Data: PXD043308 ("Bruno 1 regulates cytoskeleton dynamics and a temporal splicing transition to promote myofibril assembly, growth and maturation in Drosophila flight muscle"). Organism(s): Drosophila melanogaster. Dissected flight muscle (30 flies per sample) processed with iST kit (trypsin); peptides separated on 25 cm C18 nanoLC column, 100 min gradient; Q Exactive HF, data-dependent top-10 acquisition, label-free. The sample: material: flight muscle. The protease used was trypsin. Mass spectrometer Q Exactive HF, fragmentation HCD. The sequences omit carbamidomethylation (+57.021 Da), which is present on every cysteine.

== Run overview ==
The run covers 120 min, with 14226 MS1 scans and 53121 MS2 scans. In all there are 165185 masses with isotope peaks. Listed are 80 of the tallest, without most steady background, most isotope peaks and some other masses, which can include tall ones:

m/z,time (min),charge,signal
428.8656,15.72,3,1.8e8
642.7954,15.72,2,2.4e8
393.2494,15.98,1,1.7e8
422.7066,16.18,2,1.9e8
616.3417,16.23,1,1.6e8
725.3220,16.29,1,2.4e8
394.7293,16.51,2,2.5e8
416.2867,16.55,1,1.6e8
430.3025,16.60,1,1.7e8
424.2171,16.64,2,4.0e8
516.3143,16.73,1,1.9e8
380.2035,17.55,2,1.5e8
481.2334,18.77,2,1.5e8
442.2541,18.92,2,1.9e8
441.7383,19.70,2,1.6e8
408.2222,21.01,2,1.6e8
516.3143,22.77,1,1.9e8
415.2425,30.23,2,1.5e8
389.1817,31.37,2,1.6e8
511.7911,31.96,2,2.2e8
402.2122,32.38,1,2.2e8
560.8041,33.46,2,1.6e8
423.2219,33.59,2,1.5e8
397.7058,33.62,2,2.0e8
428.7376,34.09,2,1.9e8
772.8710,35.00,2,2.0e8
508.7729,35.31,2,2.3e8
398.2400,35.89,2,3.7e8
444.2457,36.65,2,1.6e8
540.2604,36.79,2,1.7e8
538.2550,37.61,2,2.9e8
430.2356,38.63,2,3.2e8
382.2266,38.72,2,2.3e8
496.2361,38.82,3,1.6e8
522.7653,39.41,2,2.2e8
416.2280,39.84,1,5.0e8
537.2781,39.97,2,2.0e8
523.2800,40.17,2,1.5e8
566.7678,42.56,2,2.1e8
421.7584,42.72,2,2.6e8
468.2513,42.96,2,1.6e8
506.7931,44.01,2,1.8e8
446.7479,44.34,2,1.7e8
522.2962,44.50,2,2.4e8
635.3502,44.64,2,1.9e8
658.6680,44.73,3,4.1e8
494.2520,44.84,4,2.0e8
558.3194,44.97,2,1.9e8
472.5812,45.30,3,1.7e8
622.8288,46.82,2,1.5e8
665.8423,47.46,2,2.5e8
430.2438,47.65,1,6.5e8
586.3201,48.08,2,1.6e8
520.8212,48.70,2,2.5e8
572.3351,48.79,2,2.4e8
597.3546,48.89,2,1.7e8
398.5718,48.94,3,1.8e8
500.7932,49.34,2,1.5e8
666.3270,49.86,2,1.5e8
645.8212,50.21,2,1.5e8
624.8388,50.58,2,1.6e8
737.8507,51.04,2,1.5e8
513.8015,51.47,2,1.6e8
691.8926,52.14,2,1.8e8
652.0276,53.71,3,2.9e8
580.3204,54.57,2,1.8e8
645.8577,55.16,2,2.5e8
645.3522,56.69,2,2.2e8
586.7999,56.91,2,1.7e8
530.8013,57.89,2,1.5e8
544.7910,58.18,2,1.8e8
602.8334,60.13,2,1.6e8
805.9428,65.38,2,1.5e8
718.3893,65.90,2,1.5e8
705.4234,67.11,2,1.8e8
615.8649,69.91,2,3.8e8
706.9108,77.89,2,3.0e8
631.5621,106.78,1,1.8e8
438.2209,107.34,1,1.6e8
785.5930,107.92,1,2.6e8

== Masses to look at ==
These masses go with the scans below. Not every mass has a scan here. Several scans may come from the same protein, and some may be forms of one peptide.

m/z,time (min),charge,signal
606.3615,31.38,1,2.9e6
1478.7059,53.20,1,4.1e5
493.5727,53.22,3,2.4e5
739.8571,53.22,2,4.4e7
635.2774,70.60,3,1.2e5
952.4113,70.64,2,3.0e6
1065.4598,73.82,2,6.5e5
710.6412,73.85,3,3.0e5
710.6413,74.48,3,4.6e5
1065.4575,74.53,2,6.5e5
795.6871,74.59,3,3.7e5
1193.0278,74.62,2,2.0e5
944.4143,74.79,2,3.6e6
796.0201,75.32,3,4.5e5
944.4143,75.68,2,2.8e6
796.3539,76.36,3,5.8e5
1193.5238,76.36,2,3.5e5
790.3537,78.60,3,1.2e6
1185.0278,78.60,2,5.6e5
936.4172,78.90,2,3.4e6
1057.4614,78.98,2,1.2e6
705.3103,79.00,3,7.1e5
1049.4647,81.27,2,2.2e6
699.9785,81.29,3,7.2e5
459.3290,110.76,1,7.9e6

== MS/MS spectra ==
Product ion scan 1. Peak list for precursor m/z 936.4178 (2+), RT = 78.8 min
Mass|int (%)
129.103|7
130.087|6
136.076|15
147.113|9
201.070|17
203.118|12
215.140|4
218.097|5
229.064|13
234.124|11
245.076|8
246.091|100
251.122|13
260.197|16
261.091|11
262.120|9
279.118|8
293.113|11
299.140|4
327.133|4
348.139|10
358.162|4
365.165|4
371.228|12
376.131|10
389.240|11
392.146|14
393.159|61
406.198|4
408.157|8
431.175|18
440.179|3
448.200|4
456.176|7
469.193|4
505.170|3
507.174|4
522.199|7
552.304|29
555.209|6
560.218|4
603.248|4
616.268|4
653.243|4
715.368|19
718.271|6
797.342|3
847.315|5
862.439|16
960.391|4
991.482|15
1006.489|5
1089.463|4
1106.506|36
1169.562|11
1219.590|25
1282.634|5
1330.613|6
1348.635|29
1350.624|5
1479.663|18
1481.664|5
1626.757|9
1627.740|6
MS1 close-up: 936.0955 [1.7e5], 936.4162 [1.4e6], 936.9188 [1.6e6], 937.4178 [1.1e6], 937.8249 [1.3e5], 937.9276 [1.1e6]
Ions assigned:
y1 +K: 147.113
y2 +L: 260.197
y3 +E: 389.240
y4 +Y: 552.304
y5 +Y: 715.368
y6 +F: 862.439
y7 +E: 991.482
y8 +D: 1106.506
y9 +I: 1219.590
y10 +E: 1348.635
y11 +M: 1479.663
b2 +MN: 246.091
b3 +F: 393.159
b5 +ME: 653.243
y1-H2O: 129.103
y1-NH3: 130.087
y3-H2O: 371.228
y10-H2O: 1330.613
b2-NH3: 229.064
b3-NH3: 376.131
b4-NH3: 507.174
a2: 218.097
a3: 365.165
int. NF-CO: 234.124
int. DE: 245.076
int. FM-CO: 251.122
int. ME: 261.091
int. NF: 262.120
int. FM: 279.118
int. YE: 293.113
int. YY-CO: 299.140
int. YY: 327.133
int. EID: 358.162
int. DEF: 392.146
int. YEL: 406.198
int. FME: 408.157
int. EFY: 440.179
int. YYE: 456.176
int. DEFY: 555.209
int. EFYY: 603.248
imm. Y: 136.076
First choice: MNFMEIDEFYYELK
Match probability: 0.99
Protein: Larval serum protein 1 beta chain (Lsp1beta, P11996)

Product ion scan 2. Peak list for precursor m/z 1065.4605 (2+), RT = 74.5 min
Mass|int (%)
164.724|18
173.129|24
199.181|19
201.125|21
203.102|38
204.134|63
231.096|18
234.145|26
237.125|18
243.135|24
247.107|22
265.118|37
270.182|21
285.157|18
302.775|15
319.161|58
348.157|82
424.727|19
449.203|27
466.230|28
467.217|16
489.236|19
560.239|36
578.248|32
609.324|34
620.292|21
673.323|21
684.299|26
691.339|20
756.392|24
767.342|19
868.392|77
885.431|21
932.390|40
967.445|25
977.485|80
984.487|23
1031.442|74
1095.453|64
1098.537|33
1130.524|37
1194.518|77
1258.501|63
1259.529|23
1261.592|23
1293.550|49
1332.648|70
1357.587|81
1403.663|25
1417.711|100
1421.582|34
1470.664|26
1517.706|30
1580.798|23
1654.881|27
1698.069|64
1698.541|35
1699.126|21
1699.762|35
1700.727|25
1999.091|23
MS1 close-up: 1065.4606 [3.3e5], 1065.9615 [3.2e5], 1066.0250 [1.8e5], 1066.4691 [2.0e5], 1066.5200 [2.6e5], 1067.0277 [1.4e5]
Ions assigned:
y2 +GK: 204.134
y3 +D: 319.161
y4 +F: 466.230
y6 +M[+15.9949]A: 684.299
y8 +TM[+15.9949]: 932.390
y9 +Y: 1095.453
y10 +Y: 1258.501
y11 +Y: 1421.582
b2 +TT: 203.102
b4 +YT: 467.217
y7-CH4SO: 767.342
y8-CH4SO: 868.392
y10-CH4SO: 1194.518
y12-CH4SO: 1470.664
b3-H2O: 348.157
b4-H2O: 449.203
b5-H2O: 578.248
b6-H2O: 691.339
First choice: TTYTELYYYTM[+15.9949]M[+15.9949]AFDGK
Match probability: 0.99
Protein: Larval serum protein 1 beta chain (Lsp1beta, P11996) (or a close relative)
Looks chimeric with: SLIGNENAAYNVEFFLDSK, 2+, precursor 1066.02. Ions: b2 201.125, y2 234.145, y5 609.324, y6 756.392, y7 885.431, y11 1332.648

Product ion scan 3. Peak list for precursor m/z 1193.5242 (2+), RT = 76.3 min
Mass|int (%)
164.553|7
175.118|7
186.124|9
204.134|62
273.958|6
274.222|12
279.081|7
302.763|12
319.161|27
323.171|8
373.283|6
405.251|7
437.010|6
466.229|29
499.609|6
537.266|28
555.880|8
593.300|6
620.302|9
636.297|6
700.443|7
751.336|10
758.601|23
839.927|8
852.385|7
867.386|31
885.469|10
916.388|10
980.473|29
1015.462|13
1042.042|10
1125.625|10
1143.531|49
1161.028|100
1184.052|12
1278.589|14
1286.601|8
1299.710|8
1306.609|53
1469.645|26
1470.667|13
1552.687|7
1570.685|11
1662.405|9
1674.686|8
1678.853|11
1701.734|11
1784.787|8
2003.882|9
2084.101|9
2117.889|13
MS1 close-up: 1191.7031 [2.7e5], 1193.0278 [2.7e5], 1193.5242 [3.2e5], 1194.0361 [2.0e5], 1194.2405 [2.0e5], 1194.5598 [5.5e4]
Ions assigned:
y2 +GK: 204.134
y3 +D: 319.161
y4 +F: 466.229
y5 +A: 537.266
y8 +TMM[+15.9949]: 916.388
b7: 867.386
b8 +L: 980.473
b9 +Y: 1143.531
b10 +Y: 1306.609
b11 +Y: 1469.645
b12 +T: 1570.685
b13 +M: 1701.734
y2-H2O: 186.124
y6-CH4SO: 620.302
y8-CH4SO: 852.385
b12-H2O: 1552.687
b14-CH4SO: 1784.787
p-CH4SO++: 1161.028
int. MM[+15.9949]: 279.081
First choice: DRTTYTELYYYTMM[+15.9949]AFDGK at M+1
Match probability: 0.85
Close rivals: DRTTYTELYYYTM[+15.9949]MAFDGK at M+1 (prob. 0.15)
Localization is not certain.
Protein: Larval serum protein 1 beta chain (Lsp1beta, P11996) (or a close relative)

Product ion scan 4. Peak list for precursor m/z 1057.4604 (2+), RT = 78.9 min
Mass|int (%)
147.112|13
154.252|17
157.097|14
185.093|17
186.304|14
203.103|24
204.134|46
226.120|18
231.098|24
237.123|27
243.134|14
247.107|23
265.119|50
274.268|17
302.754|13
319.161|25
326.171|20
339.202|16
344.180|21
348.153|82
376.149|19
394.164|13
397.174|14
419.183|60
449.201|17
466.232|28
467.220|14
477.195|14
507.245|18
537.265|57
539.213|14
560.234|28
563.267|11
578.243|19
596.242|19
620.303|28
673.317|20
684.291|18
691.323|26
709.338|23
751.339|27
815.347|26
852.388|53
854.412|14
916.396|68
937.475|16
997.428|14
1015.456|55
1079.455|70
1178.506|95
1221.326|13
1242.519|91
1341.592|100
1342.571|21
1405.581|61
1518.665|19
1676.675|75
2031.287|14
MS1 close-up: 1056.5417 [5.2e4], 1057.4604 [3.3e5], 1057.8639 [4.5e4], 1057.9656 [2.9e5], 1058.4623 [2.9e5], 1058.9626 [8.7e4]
Relative to scan 2, this peptide measures about 16.00 Da lighter. Recurring here: scan 2's b2, b4, y2, y3, y4 and y6. Moved by the same mass: scan 2's y8 to 916.396, y9 to 1079.455, y10 to 1242.519, y11 to 1405.581.
Ions assigned:
y1 +K: 147.112
y2 +G: 204.134
y3 +D: 319.161
y4 +F: 466.232
y5 +A: 537.265
y6 +M[+15.9949]: 684.291
y7 +M: 815.347
y8 +T: 916.396
y9 +Y: 1079.455
y10 +Y: 1242.519
y11 +Y: 1405.581
y12 +L: 1518.665
b2 +TT: 203.103
b4 +YT: 467.220
b6 +EL: 709.338
y6-CH4SO: 620.303
y7-CH4SO: 751.339
y8-CH4SO: 852.388
y9-CH4SO: 1015.456
b2-H2O: 185.093
b3-H2O: 348.153
b4-H2O: 449.201
b5-H2O: 578.243
b6-H2O: 691.323
int. TE: 231.098
int. TY-CO: 237.123
int. EL: 243.134
int. TY-H2O: 247.107
int. TY: 265.119
int. TEL-H2O: 326.171
int. TEL: 344.180
int. YTE-H2O: 376.149
int. YTE: 394.164
int. YTEL: 507.245
First choice: TTYTELYYYTMM[+15.9949]AFDGK
Match probability: 0.90
Close rivals: TTYTELYYYTM[+15.9949]MAFDGK (prob. 0.10)
Localization is not certain.
Protein: Larval serum protein 1 beta chain (Lsp1beta, P11996) (or a close relative)

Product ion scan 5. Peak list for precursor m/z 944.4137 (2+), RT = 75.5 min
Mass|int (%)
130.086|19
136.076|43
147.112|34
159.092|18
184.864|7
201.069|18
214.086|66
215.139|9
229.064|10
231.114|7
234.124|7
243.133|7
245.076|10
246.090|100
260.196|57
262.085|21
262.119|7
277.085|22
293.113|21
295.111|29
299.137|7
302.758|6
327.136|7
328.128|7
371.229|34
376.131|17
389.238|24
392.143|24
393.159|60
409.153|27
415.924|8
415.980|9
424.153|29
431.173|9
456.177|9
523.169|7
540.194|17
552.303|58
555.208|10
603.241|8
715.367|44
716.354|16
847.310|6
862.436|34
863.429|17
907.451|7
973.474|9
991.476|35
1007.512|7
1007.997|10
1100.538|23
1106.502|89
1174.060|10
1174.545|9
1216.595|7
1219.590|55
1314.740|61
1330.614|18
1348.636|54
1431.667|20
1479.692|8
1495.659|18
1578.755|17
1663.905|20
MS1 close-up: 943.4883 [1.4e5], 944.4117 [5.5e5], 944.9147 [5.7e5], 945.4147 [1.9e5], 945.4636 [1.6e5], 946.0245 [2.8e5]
Relative to scan 1, the neutral mass is about 15.99 Da heavier. Recurring here: scan 1's y3, y4, y5, y6, y7, y8, y9 and y10. Moved by the same mass: that scan's y11 to 1495.659.
Ions assigned:
y1 +K: 147.112
y2 +L: 260.196
y3 +E: 389.238
y4 +Y: 552.303
y5 +Y: 715.367
y6 +F: 862.436
y7 +E: 991.476
y8 +D: 1106.502
y9 +I: 1219.590
y10 +E: 1348.636
y11 +M[+15.9949]: 1495.659
b2 +MN: 246.090
b3 +F: 393.159
b4 +M[+15.9949]: 540.194
y1-NH3: 130.086
y3-H2O: 371.229
y7-H2O: 973.474
y10-H2O: 1330.614
y11-CH4SO: 1431.667
b2-NH3: 229.064
b3-NH3: 376.131
b4-NH3: 523.169
int. EI-CO: 215.139
int. NF-CO: 234.124
int. EI: 243.133
int. DE: 245.076
int. NF: 262.119
int. M[+15.9949]E: 277.085
int. YE: 293.113
int. FM[+15.9949]: 295.111
int. YY-CO: 299.137
int. YY: 327.136
int. DEF: 392.143
int. NFM[+15.9949]: 409.153
int. FM[+15.9949]E: 424.153
int. YYE: 456.177
int. DEFY: 555.208
int. EFYY: 603.241
imm. Y: 136.076
First choice: MNFM[+15.9949]EIDEFYYELK
Match probability: 0.99
Protein: Larval serum protein 1 beta chain (Lsp1beta, P11996)

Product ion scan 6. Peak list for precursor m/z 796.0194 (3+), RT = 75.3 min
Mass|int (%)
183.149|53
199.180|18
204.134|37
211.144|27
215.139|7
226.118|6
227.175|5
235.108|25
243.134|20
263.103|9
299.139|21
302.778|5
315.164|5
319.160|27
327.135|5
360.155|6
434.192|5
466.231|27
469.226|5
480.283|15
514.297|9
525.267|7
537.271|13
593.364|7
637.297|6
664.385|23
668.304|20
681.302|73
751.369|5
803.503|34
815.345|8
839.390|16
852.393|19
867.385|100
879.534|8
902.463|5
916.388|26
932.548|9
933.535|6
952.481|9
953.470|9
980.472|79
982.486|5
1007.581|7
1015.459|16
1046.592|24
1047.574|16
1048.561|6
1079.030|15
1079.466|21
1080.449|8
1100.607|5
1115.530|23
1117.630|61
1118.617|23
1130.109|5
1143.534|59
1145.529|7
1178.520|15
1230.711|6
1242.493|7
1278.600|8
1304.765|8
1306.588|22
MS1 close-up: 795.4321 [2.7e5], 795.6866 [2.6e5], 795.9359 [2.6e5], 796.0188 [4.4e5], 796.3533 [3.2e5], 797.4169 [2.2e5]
Ions assigned:
y2 +GK: 204.134
y3 +D: 319.160
y4 +F: 466.231
y5 +A: 537.271
y6 +M: 668.304
y7 +M[+15.9949]: 815.345
y8 +T: 916.388
y9 +Y: 1079.466
y10 +Y: 1242.493
b5: 637.297
b7 +TE: 867.385
b7++: 434.192
b8 +L: 980.472
b9 +Y: 1143.534
b10 +Y: 1306.588
y8-CH4SO: 852.393
y9-CH4SO: 1015.459
y10-CH4SO: 1178.520
a7: 839.390
a10: 1278.600
First choice: DRTTYTELYYYTM[+15.9949]MAFDGK at M+1
Match probability: 0.95
Protein: Larval serum protein 1 beta chain (Lsp1beta, P11996) (or a close relative)

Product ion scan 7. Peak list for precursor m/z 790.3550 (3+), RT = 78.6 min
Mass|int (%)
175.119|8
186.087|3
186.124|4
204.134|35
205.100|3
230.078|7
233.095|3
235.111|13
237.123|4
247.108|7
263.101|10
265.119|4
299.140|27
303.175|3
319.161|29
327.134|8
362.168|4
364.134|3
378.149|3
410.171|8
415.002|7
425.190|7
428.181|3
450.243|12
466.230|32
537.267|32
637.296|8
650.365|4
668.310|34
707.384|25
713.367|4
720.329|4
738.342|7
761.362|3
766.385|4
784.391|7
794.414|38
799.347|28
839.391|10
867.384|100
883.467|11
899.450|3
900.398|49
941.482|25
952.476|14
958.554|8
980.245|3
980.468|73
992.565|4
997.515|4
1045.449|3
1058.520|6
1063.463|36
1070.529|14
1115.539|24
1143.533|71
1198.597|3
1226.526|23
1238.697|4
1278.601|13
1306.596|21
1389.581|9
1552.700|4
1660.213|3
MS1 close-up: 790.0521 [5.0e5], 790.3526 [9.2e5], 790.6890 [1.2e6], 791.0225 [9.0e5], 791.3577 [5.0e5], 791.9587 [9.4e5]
Relative to scan 2, this peptide measures about 239.14 Da heavier. Shared peaks include that scan's y2, y3 and y4.
Ions assigned:
y2 +GK: 204.134
y3 +D: 319.161
y4 +F: 466.230
y5 +A: 537.267
y6 +M: 668.310
y7 +M: 799.347
y8 +T: 900.398
y9 +Y: 1063.463
y10 +Y: 1226.526
y11 +Y: 1389.581
b5: 637.296
b6 +T: 738.342
b7 +E: 867.384
b8 +L: 980.468
b9 +Y: 1143.533
b10 +Y: 1306.596
y2-H2O: 186.124
y9-H2O: 1045.449
b6-H2O: 720.329
b7-H2O++: 425.190
b12-H2O: 1552.700
a7: 839.391
a8: 952.476
a9: 1115.539
a10: 1278.601
int. TM-CO: 205.100
int. TM: 233.095
int. TY-CO: 237.123
int. TY-H2O: 247.108
int. TY: 265.119
int. YY-CO: 299.140
int. YY: 327.134
int. TMM: 364.134
int. YYT-H2O: 410.171
int. YYT: 428.181
First choice: DRTTYTELYYYTMMAFDGK
Match probability: 0.99
Protein: Larval serum protein 1 beta chain (Lsp1beta, P11996) (or a close relative)
Looks chimeric with: DFVLHTAVNDGQEFSGSIFQR, 3+, precursor 789.72. Ions: y1 175.119, b2 263.101, y2 303.175, b3 362.168, y3 450.243, y5 650.365, y6 707.384, b6 713.367, y7 794.414, b8 883.467, y8 941.482, b9 997.515, y9 1070.529

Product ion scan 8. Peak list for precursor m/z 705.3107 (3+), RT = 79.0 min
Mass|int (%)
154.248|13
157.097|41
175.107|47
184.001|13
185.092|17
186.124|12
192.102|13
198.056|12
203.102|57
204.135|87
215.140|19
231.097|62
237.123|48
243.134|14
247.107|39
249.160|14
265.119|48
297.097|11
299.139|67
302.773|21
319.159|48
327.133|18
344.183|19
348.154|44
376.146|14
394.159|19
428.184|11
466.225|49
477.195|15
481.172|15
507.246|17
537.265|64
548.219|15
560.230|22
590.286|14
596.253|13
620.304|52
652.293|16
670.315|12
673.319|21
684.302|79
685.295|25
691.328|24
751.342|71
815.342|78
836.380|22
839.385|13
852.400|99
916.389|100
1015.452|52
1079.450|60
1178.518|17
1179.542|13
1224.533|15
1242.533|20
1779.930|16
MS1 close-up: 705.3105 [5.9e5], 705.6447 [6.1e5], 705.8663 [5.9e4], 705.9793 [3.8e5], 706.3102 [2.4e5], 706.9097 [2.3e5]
The same neutral mass as scan 4, in a different charge state and at about the same time. Shared peaks include that scan's y3, y4, y5, y6, y7, y8, y9 and y10.
Ions assigned:
y2 +GK: 204.135
y3 +D: 319.159
y4 +F: 466.225
y5 +A: 537.265
y6 +M[+15.9949]: 684.302
y7 +M: 815.342
y8 +T: 916.389
y9 +Y: 1079.450
y10 +Y: 1242.533
b2 +TT: 203.102
b5 +YTE: 596.253
y2-H2O: 186.124
y6-CH4SO: 620.304
y7-CH4SO: 751.342
y9-CH4SO: 1015.452
y10-CH4SO: 1178.518
b2-H2O: 185.092
b3-H2O: 348.154
b6-H2O: 691.328
a2: 175.107
int. EL-CO: 215.140
int. TE: 231.097
int. TY-CO: 237.123
int. EL: 243.134
int. TY-H2O: 247.107
int. TY: 265.119
int. YY-CO: 299.139
int. YY: 327.133
int. TEL: 344.183
int. YTE-H2O: 376.146
int. YTE: 394.159
int. M[+15.9949]AFD: 481.172
int. YTEL: 507.246
First choice: TTYTELYYYTMM[+15.9949]AFDGK
Match probability: 0.98
Protein: Larval serum protein 1 beta chain (Lsp1beta, P11996) (or a close relative)

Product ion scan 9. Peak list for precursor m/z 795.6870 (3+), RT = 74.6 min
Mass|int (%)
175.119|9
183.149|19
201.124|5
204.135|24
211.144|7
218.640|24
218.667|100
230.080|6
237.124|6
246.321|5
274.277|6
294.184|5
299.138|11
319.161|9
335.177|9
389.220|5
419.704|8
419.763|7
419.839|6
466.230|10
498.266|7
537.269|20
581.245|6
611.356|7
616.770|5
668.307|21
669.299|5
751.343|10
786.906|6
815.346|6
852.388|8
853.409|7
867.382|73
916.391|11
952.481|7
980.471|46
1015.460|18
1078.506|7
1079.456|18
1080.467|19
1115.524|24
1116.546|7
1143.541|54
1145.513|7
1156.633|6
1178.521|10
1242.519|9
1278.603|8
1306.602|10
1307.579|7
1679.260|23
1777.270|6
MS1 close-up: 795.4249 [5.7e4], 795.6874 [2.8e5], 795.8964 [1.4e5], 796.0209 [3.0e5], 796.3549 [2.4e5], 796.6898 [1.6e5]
Compared with scan 7, the neutral mass is about 16.00 Da heavier. Recurring here: scan 7's b8, b9, b10, y2, y3, y4, y5 and y6. Shifted by that mass: scan 7's y7 to 815.346, y8 to 916.391, y9 to 1079.456, y10 to 1242.519.
Ions assigned:
y2 +GK: 204.135
y3 +D: 319.161
y4 +F: 466.230
y5 +A: 537.269
y6 +M: 668.307
y7 +M[+15.9949]: 815.346
y8 +T: 916.391
y9 +Y: 1079.456
y10 +Y: 1242.519
b7: 867.382
b8 +L: 980.471
b9 +Y: 1143.541
b10 +Y: 1306.602
y7-CH4SO: 751.343
y8-CH4SO: 852.388
y9-CH4SO: 1015.460
y10-CH4SO: 1178.521
a8: 952.481
a10: 1278.603
y9 isotope: 1080.467
First choice: DRTTYTELYYYTM[+15.9949]MAFDGK
Match probability: 0.95
Protein: Larval serum protein 1 beta chain (Lsp1beta, P11996) (or a close relative)

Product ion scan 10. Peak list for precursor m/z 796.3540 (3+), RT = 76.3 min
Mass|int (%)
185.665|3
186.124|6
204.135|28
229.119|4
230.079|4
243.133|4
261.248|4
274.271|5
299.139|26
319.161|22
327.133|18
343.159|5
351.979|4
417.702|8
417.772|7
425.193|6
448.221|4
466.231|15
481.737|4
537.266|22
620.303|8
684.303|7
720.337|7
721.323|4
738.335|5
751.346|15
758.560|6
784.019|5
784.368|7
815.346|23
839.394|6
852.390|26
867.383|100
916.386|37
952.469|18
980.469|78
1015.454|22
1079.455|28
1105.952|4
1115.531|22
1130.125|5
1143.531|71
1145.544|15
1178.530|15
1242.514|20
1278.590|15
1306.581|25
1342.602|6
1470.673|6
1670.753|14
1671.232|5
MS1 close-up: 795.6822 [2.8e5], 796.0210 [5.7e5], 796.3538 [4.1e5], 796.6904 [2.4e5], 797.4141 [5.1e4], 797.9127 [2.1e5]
Ions assigned:
y2 +GK: 204.135
y3 +D: 319.161
y4 +F: 466.231
y5 +A: 537.266
y6 +M[+15.9949]: 684.303
y7 +M: 815.346
y8 +T: 916.386
y9 +Y: 1079.455
y10 +Y: 1242.514
b6: 738.335
b7 +E: 867.383
b8 +L: 980.469
b9 +Y: 1143.531
b10 +Y: 1306.581
y2-H2O: 186.124
y4-H2O: 448.221
y6-CH4SO: 620.303
y7-CH4SO: 751.346
y8-CH4SO: 852.390
y9-CH4SO: 1015.454
b6-H2O: 720.337
b6-NH3: 721.323
b7-H2O++: 425.193
b8-H2O++: 481.737
a7: 839.394
a8: 952.469
a9: 1115.531
int. EL: 243.133
int. YY-CO: 299.139
int. YY: 327.133
First choice: DRTTYTELYYYTMM[+15.9949]AFDGK at M+2
Match probability: 0.95
Protein: Larval serum protein 1 beta chain (Lsp1beta, P11996) (or a close relative)

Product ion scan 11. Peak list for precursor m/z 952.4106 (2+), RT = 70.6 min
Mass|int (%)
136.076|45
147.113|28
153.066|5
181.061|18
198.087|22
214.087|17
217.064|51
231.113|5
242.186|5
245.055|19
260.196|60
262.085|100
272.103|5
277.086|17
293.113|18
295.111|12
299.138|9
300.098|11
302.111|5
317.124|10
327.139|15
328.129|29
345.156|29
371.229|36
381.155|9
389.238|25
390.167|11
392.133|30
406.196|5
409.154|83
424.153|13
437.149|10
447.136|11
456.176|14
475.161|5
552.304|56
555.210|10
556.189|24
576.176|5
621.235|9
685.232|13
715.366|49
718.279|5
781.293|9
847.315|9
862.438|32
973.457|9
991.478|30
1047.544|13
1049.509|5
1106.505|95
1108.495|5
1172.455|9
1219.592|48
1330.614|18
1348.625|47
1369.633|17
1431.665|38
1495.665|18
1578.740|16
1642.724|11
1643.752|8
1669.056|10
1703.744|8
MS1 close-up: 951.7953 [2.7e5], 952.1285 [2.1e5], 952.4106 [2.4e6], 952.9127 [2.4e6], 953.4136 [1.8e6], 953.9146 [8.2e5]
Relative to scan 5, this peptide measures about 15.99 Da heavier. Recurring here: that scan's y4, y5, y6, y7, y8, y9, y10 and y11. Shifted by that mass: scan 5's b2 to 262.085, b3 to 409.154, b4 to 556.189.
Ions assigned:
y1 +K: 147.113
y2 +L: 260.196
y3 +E: 389.238
y4 +Y: 552.304
y5 +Y: 715.366
y6 +F: 862.438
y7 +E: 991.478
y8 +D: 1106.505
y9 +I: 1219.592
y10 +E: 1348.625
y11 +M[+15.9949]: 1495.665
y12 +F: 1642.724
b2 +M[+15.9949]N: 262.085
b3 +F: 409.154
b4 +M[+15.9949]: 556.189
b5 +E: 685.232
y2-H2O: 242.186
y3-H2O: 371.229
y7-H2O: 973.457
y10-H2O: 1330.614
y11-CH4SO: 1431.665
y12-CH4SO: 1578.740
b2-CH4SO: 198.087
b3-CH4SO: 345.156
b5-CH4SO: 621.235
b6-NH3: 781.293
a3: 381.155
int. M[+15.9949]E: 277.086
int. YE: 293.113
int. FM[+15.9949]: 295.111
int. M[+15.9949]EI: 390.167
int. YEL: 406.196
int. FM[+15.9949]E: 424.153
int. YYE: 456.176
int. DEFY: 555.210
imm. Y: 136.076
First choice: M[+15.9949]NFM[+15.9949]EIDEFYYELK
Match probability: 0.99
Protein: Larval serum protein 1 beta chain (Lsp1beta, P11996)

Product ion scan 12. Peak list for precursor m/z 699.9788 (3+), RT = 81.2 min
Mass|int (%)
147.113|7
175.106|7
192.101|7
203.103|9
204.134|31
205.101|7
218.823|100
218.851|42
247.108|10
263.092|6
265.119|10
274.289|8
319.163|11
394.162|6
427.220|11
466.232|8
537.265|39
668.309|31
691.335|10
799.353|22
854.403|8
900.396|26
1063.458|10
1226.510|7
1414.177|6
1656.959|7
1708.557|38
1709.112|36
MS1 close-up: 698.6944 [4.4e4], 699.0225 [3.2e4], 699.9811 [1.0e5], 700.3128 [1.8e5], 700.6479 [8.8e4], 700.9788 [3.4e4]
Relative to scan 4, the neutral mass is about 15.99 Da lighter. The peaks in common include that scan's b2, y1, y2, y3, y4 and y5. Shifted by that mass: that scan's y6 to 668.309, y7 to 799.353, y8 to 900.396, y9 to 1063.458, y10 to 1226.510.
Ions assigned:
y1 +K: 147.113
y2 +G: 204.134
y3 +D: 319.163
y4 +F: 466.232
y5 +A: 537.265
y6 +M: 668.309
y7 +M: 799.353
y8 +T: 900.396
y9 +Y: 1063.458
y10 +Y: 1226.510
b2 +TT: 203.103
b6-H2O: 691.335
b7-H2O: 854.403
a2: 175.106
int. TY-H2O: 247.108
int. TY: 265.119
int. YTE: 394.162
First choice: TTYTELYYYTMMAFDGK
Match probability: 0.99
Protein: Larval serum protein 1 beta chain (Lsp1beta, P11996) (or a close relative)

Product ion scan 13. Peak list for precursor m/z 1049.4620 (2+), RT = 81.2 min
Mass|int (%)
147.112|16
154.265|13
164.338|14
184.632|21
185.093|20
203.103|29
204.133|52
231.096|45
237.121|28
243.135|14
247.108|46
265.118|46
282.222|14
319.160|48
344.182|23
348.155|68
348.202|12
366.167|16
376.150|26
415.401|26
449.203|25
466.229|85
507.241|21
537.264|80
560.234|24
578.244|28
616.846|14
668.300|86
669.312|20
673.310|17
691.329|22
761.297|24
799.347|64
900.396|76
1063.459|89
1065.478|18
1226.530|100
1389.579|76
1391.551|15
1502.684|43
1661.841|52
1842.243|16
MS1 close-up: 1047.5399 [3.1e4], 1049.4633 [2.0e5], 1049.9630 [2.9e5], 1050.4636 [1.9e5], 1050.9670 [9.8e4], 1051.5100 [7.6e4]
The same neutral mass as scan 12, at another charge and at about the same time. Recurring here: scan 12's y3, y4, y5, y6, y7, y8, y9 and y10.
Ions assigned:
y1 +K: 147.112
y2 +G: 204.133
y3 +D: 319.160
y4 +F: 466.229
y5 +A: 537.264
y6 +M: 668.300
y7 +M: 799.347
y8 +T: 900.396
y9 +Y: 1063.459
y10 +Y: 1226.530
y11 +Y: 1389.579
y12 +L: 1502.684
b2 +TT: 203.103
b3 +Y: 366.167
b2-H2O: 185.093
b3-H2O: 348.155
b4-H2O: 449.203
b5-H2O: 578.244
b6-H2O: 691.329
int. TE: 231.096
int. TY-CO: 237.121
int. EL: 243.135
int. TY-H2O: 247.108
int. TY: 265.118
int. TEL: 344.182
int. YTEL: 507.241
First choice: TTYTELYYYTMMAFDGK
Match probability: 0.99
Protein: Larval serum protein 1 beta chain (Lsp1beta, P11996) (or a close relative)

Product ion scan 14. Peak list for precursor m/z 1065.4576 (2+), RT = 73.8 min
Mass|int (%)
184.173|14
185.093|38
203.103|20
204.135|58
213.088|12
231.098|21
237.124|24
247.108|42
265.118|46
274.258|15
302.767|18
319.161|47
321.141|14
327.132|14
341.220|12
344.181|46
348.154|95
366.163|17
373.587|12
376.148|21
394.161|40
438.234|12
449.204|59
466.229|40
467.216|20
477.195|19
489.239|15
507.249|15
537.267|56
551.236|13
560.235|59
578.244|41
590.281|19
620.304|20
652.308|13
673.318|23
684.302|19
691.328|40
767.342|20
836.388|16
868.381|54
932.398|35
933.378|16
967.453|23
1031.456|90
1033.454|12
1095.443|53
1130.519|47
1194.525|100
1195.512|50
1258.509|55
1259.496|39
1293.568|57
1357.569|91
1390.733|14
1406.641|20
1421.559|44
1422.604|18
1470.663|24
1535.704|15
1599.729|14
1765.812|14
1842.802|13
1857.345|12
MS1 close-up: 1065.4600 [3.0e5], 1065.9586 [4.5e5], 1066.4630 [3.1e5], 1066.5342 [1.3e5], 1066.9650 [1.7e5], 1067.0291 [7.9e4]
The same precursor as scan 2. The peaks in common include scan 2's y2, y3, y4, y6, y8, y9, y10 and y11.
Ions assigned:
y2 +GK: 204.135
y3 +D: 319.161
y4 +F: 466.229
y5 +A: 537.267
y6 +M[+15.9949]: 684.302
y8 +TM[+15.9949]: 932.398
y9 +Y: 1095.443
y10 +Y: 1258.509
y11 +Y: 1421.559
b2 +TT: 203.103
b3 +Y: 366.163
b4 +T: 467.216
y6-CH4SO: 620.304
y7-CH4SO: 767.342
y8-CH4SO: 868.381
y11-CH4SO: 1357.569
y12-CH4SO: 1470.663
b2-H2O: 185.093
b3-H2O: 348.154
b4-H2O: 449.204
b5-H2O: 578.244
b6-H2O: 691.328
p-CH4SO++: 1033.454
int. TEL: 344.181
int. YTE-H2O: 376.148
int. YTE: 394.161
First choice: TTYTELYYYTM[+15.9949]M[+15.9949]AFDGK
Match probability: 0.99
Protein: Larval serum protein 1 beta chain (Lsp1beta, P11996) (or a close relative)

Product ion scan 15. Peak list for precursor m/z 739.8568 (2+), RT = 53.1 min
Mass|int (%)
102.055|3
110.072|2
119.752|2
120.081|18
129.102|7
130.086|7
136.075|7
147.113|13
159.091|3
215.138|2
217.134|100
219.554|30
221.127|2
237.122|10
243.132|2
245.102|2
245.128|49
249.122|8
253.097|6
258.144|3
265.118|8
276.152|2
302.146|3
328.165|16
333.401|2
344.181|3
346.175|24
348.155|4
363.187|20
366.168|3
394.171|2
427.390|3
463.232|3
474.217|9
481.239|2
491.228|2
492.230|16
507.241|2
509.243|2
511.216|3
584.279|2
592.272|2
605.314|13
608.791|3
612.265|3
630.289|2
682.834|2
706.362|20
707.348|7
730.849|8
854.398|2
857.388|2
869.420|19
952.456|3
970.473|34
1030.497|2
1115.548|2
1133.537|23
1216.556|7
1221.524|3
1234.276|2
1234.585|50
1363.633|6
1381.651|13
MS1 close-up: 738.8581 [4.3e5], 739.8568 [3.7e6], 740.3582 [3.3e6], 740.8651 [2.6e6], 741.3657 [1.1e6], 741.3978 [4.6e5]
Ions assigned:
y1 +K: 147.113
y2 +E: 276.152
y3 +S: 363.187
y4 +E: 492.230
y5 +I: 605.314
y6 +T: 706.362
y7 +Y: 869.420
y8 +T: 970.473
y9 +Y: 1133.537
y10 +T: 1234.585
y11 +F: 1381.651
b2 +PF: 245.128
b3 +T: 346.175
b4 +Y: 509.243
y1-H2O: 129.102
y1-NH3: 130.086
y2-H2O: 258.144
y4-H2O: 474.217
y8-H2O: 952.456
y10-H2O++: 608.791
y11-H2O: 1363.633
b3-H2O: 328.165
b4-H2O: 491.228
b5-H2O: 592.272
a2: 217.134
p-H2O++: 730.849
int. TI: 215.138
int. FT-CO: 221.127
int. TY-CO: 237.122
int. IE: 243.132
int. FT: 249.122
int. TY: 265.118
int. TIE: 344.181
int. TYT-H2O: 348.155
int. TYT: 366.168
int. YTIE: 507.241
imm. E: 102.055
imm. F: 120.081
imm. Y: 136.075
First choice: PFTYTYTIESEK
Match probability: 0.99
Protein: Larval serum protein 1 beta chain (Lsp1beta, P11996)

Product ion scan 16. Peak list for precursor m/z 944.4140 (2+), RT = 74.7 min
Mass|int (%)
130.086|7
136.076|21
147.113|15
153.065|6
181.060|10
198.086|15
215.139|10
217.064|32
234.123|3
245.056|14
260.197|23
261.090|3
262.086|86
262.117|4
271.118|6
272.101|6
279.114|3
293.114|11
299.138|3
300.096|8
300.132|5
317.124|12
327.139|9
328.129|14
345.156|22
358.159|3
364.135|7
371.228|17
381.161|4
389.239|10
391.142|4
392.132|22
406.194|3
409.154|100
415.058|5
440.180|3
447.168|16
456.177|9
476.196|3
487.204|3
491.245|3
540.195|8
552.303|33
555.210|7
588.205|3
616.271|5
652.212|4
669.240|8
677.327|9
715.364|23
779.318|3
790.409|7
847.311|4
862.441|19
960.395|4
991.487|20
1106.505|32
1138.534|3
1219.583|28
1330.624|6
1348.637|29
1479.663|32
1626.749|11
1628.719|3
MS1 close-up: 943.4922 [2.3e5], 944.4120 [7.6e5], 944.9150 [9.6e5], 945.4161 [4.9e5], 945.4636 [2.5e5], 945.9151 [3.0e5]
The same precursor as scan 5. A modification may sit on another residue here, which would move the fragments between the two sites. Shared peaks include that scan's y3, y4, y5, y6, y7, y8, y9 and y10.
Ions assigned:
y1 +K: 147.113
y2 +L: 260.197
y3 +E: 389.239
y4 +Y: 552.303
y5 +Y: 715.364
y6 +F: 862.441
y7 +E: 991.487
y8 +D: 1106.505
y9 +I: 1219.583
y10 +E: 1348.637
y11 +M: 1479.663
y12 +F: 1626.749
b2 +M[+15.9949]N: 262.086
b3 +F: 409.154
b4 +M: 540.195
b5 +E: 669.240
y1-NH3: 130.086
y3-H2O: 371.228
y10-H2O: 1330.624
b2-CH4SO: 198.086
b2-NH3: 245.056
b3-CH4SO: 345.156
b3-H2O: 391.142
b3-NH3: 392.132
b4-CH4SO: 476.196
b5-NH3: 652.212
a3: 381.161
int. NF-CO: 234.123
int. ME: 261.090
int. NF: 262.117
int. FM: 279.114
int. YE: 293.114
int. EID: 358.159
int. YEL: 406.194
int. EFY: 440.180
int. YYE: 456.177
int. EIDE: 487.204
int. DEFY: 555.210
imm. Y: 136.076
First choice: M[+15.9949]NFMEIDEFYYELK
Match probability: 0.99
Protein: Larval serum protein 1 beta chain (Lsp1beta, P11996)

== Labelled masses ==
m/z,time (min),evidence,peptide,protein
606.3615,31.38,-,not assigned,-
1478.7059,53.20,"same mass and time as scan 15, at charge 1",PFTYTYTIESEK,Lsp1beta
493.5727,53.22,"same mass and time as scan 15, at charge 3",PFTYTYTIESEK,Lsp1beta
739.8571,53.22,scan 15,PFTYTYTIESEK,Lsp1beta
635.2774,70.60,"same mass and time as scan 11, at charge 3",M[+15.9949]NFM[+15.9949]EIDEFYYELK,Lsp1beta
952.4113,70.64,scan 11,M[+15.9949]NFM[+15.9949]EIDEFYYELK,Lsp1beta
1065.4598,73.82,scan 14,TTYTELYYYTM[+15.9949]M[+15.9949]AFDGK,Lsp1beta (or a close relative)
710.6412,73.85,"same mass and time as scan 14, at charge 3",TTYTELYYYTM[+15.9949]M[+15.9949]AFDGK,Lsp1beta (or a close relative)
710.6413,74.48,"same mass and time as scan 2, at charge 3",TTYTELYYYTM[+15.9949]M[+15.9949]AFDGK,Lsp1beta (or a close relative)
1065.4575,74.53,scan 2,TTYTELYYYTM[+15.9949]M[+15.9949]AFDGK,Lsp1beta (or a close relative)
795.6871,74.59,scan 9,DRTTYTELYYYTM[+15.9949]MAFDGK,Lsp1beta (or a close relative)
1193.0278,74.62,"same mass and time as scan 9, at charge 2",DRTTYTELYYYTM[+15.9949]MAFDGK,Lsp1beta (or a close relative)
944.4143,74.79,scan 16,M[+15.9949]NFMEIDEFYYELK,Lsp1beta
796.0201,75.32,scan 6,DRTTYTELYYYTM[+15.9949]MAFDGK at M+1,Lsp1beta (or a close relative)
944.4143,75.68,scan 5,MNFM[+15.9949]EIDEFYYELK,Lsp1beta
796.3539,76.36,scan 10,DRTTYTELYYYTMM[+15.9949]AFDGK at M+2,Lsp1beta (or a close relative)
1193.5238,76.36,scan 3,DRTTYTELYYYTMM[+15.9949]AFDGK at M+1 (site uncertain),Lsp1beta (or a close relative)
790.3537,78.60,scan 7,DRTTYTELYYYTMMAFDGK,Lsp1beta (or a close relative)
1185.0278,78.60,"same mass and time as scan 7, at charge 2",DRTTYTELYYYTMMAFDGK,Lsp1beta (or a close relative)
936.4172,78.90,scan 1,MNFMEIDEFYYELK,Lsp1beta
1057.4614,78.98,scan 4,TTYTELYYYTMM[+15.9949]AFDGK (site uncertain),Lsp1beta (or a close relative)
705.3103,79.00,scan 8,TTYTELYYYTMM[+15.9949]AFDGK,Lsp1beta (or a close relative)
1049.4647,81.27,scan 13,TTYTELYYYTMMAFDGK,Lsp1beta (or a close relative)
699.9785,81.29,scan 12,TTYTELYYYTMMAFDGK,Lsp1beta (or a close relative)
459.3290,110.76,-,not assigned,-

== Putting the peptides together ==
- Scans 1, 2, 3, 4, 5, 6, 7, 8, 9, 10, 11, 12, 13, 14, 15 and 16: 4 peptides of Larval serum protein 1 beta chain (Lsp1beta, P11996). These scans cover residues 569-580, 608-621 and 640-658 of its 789 residues. 2 of the peptides could also come from a close relative.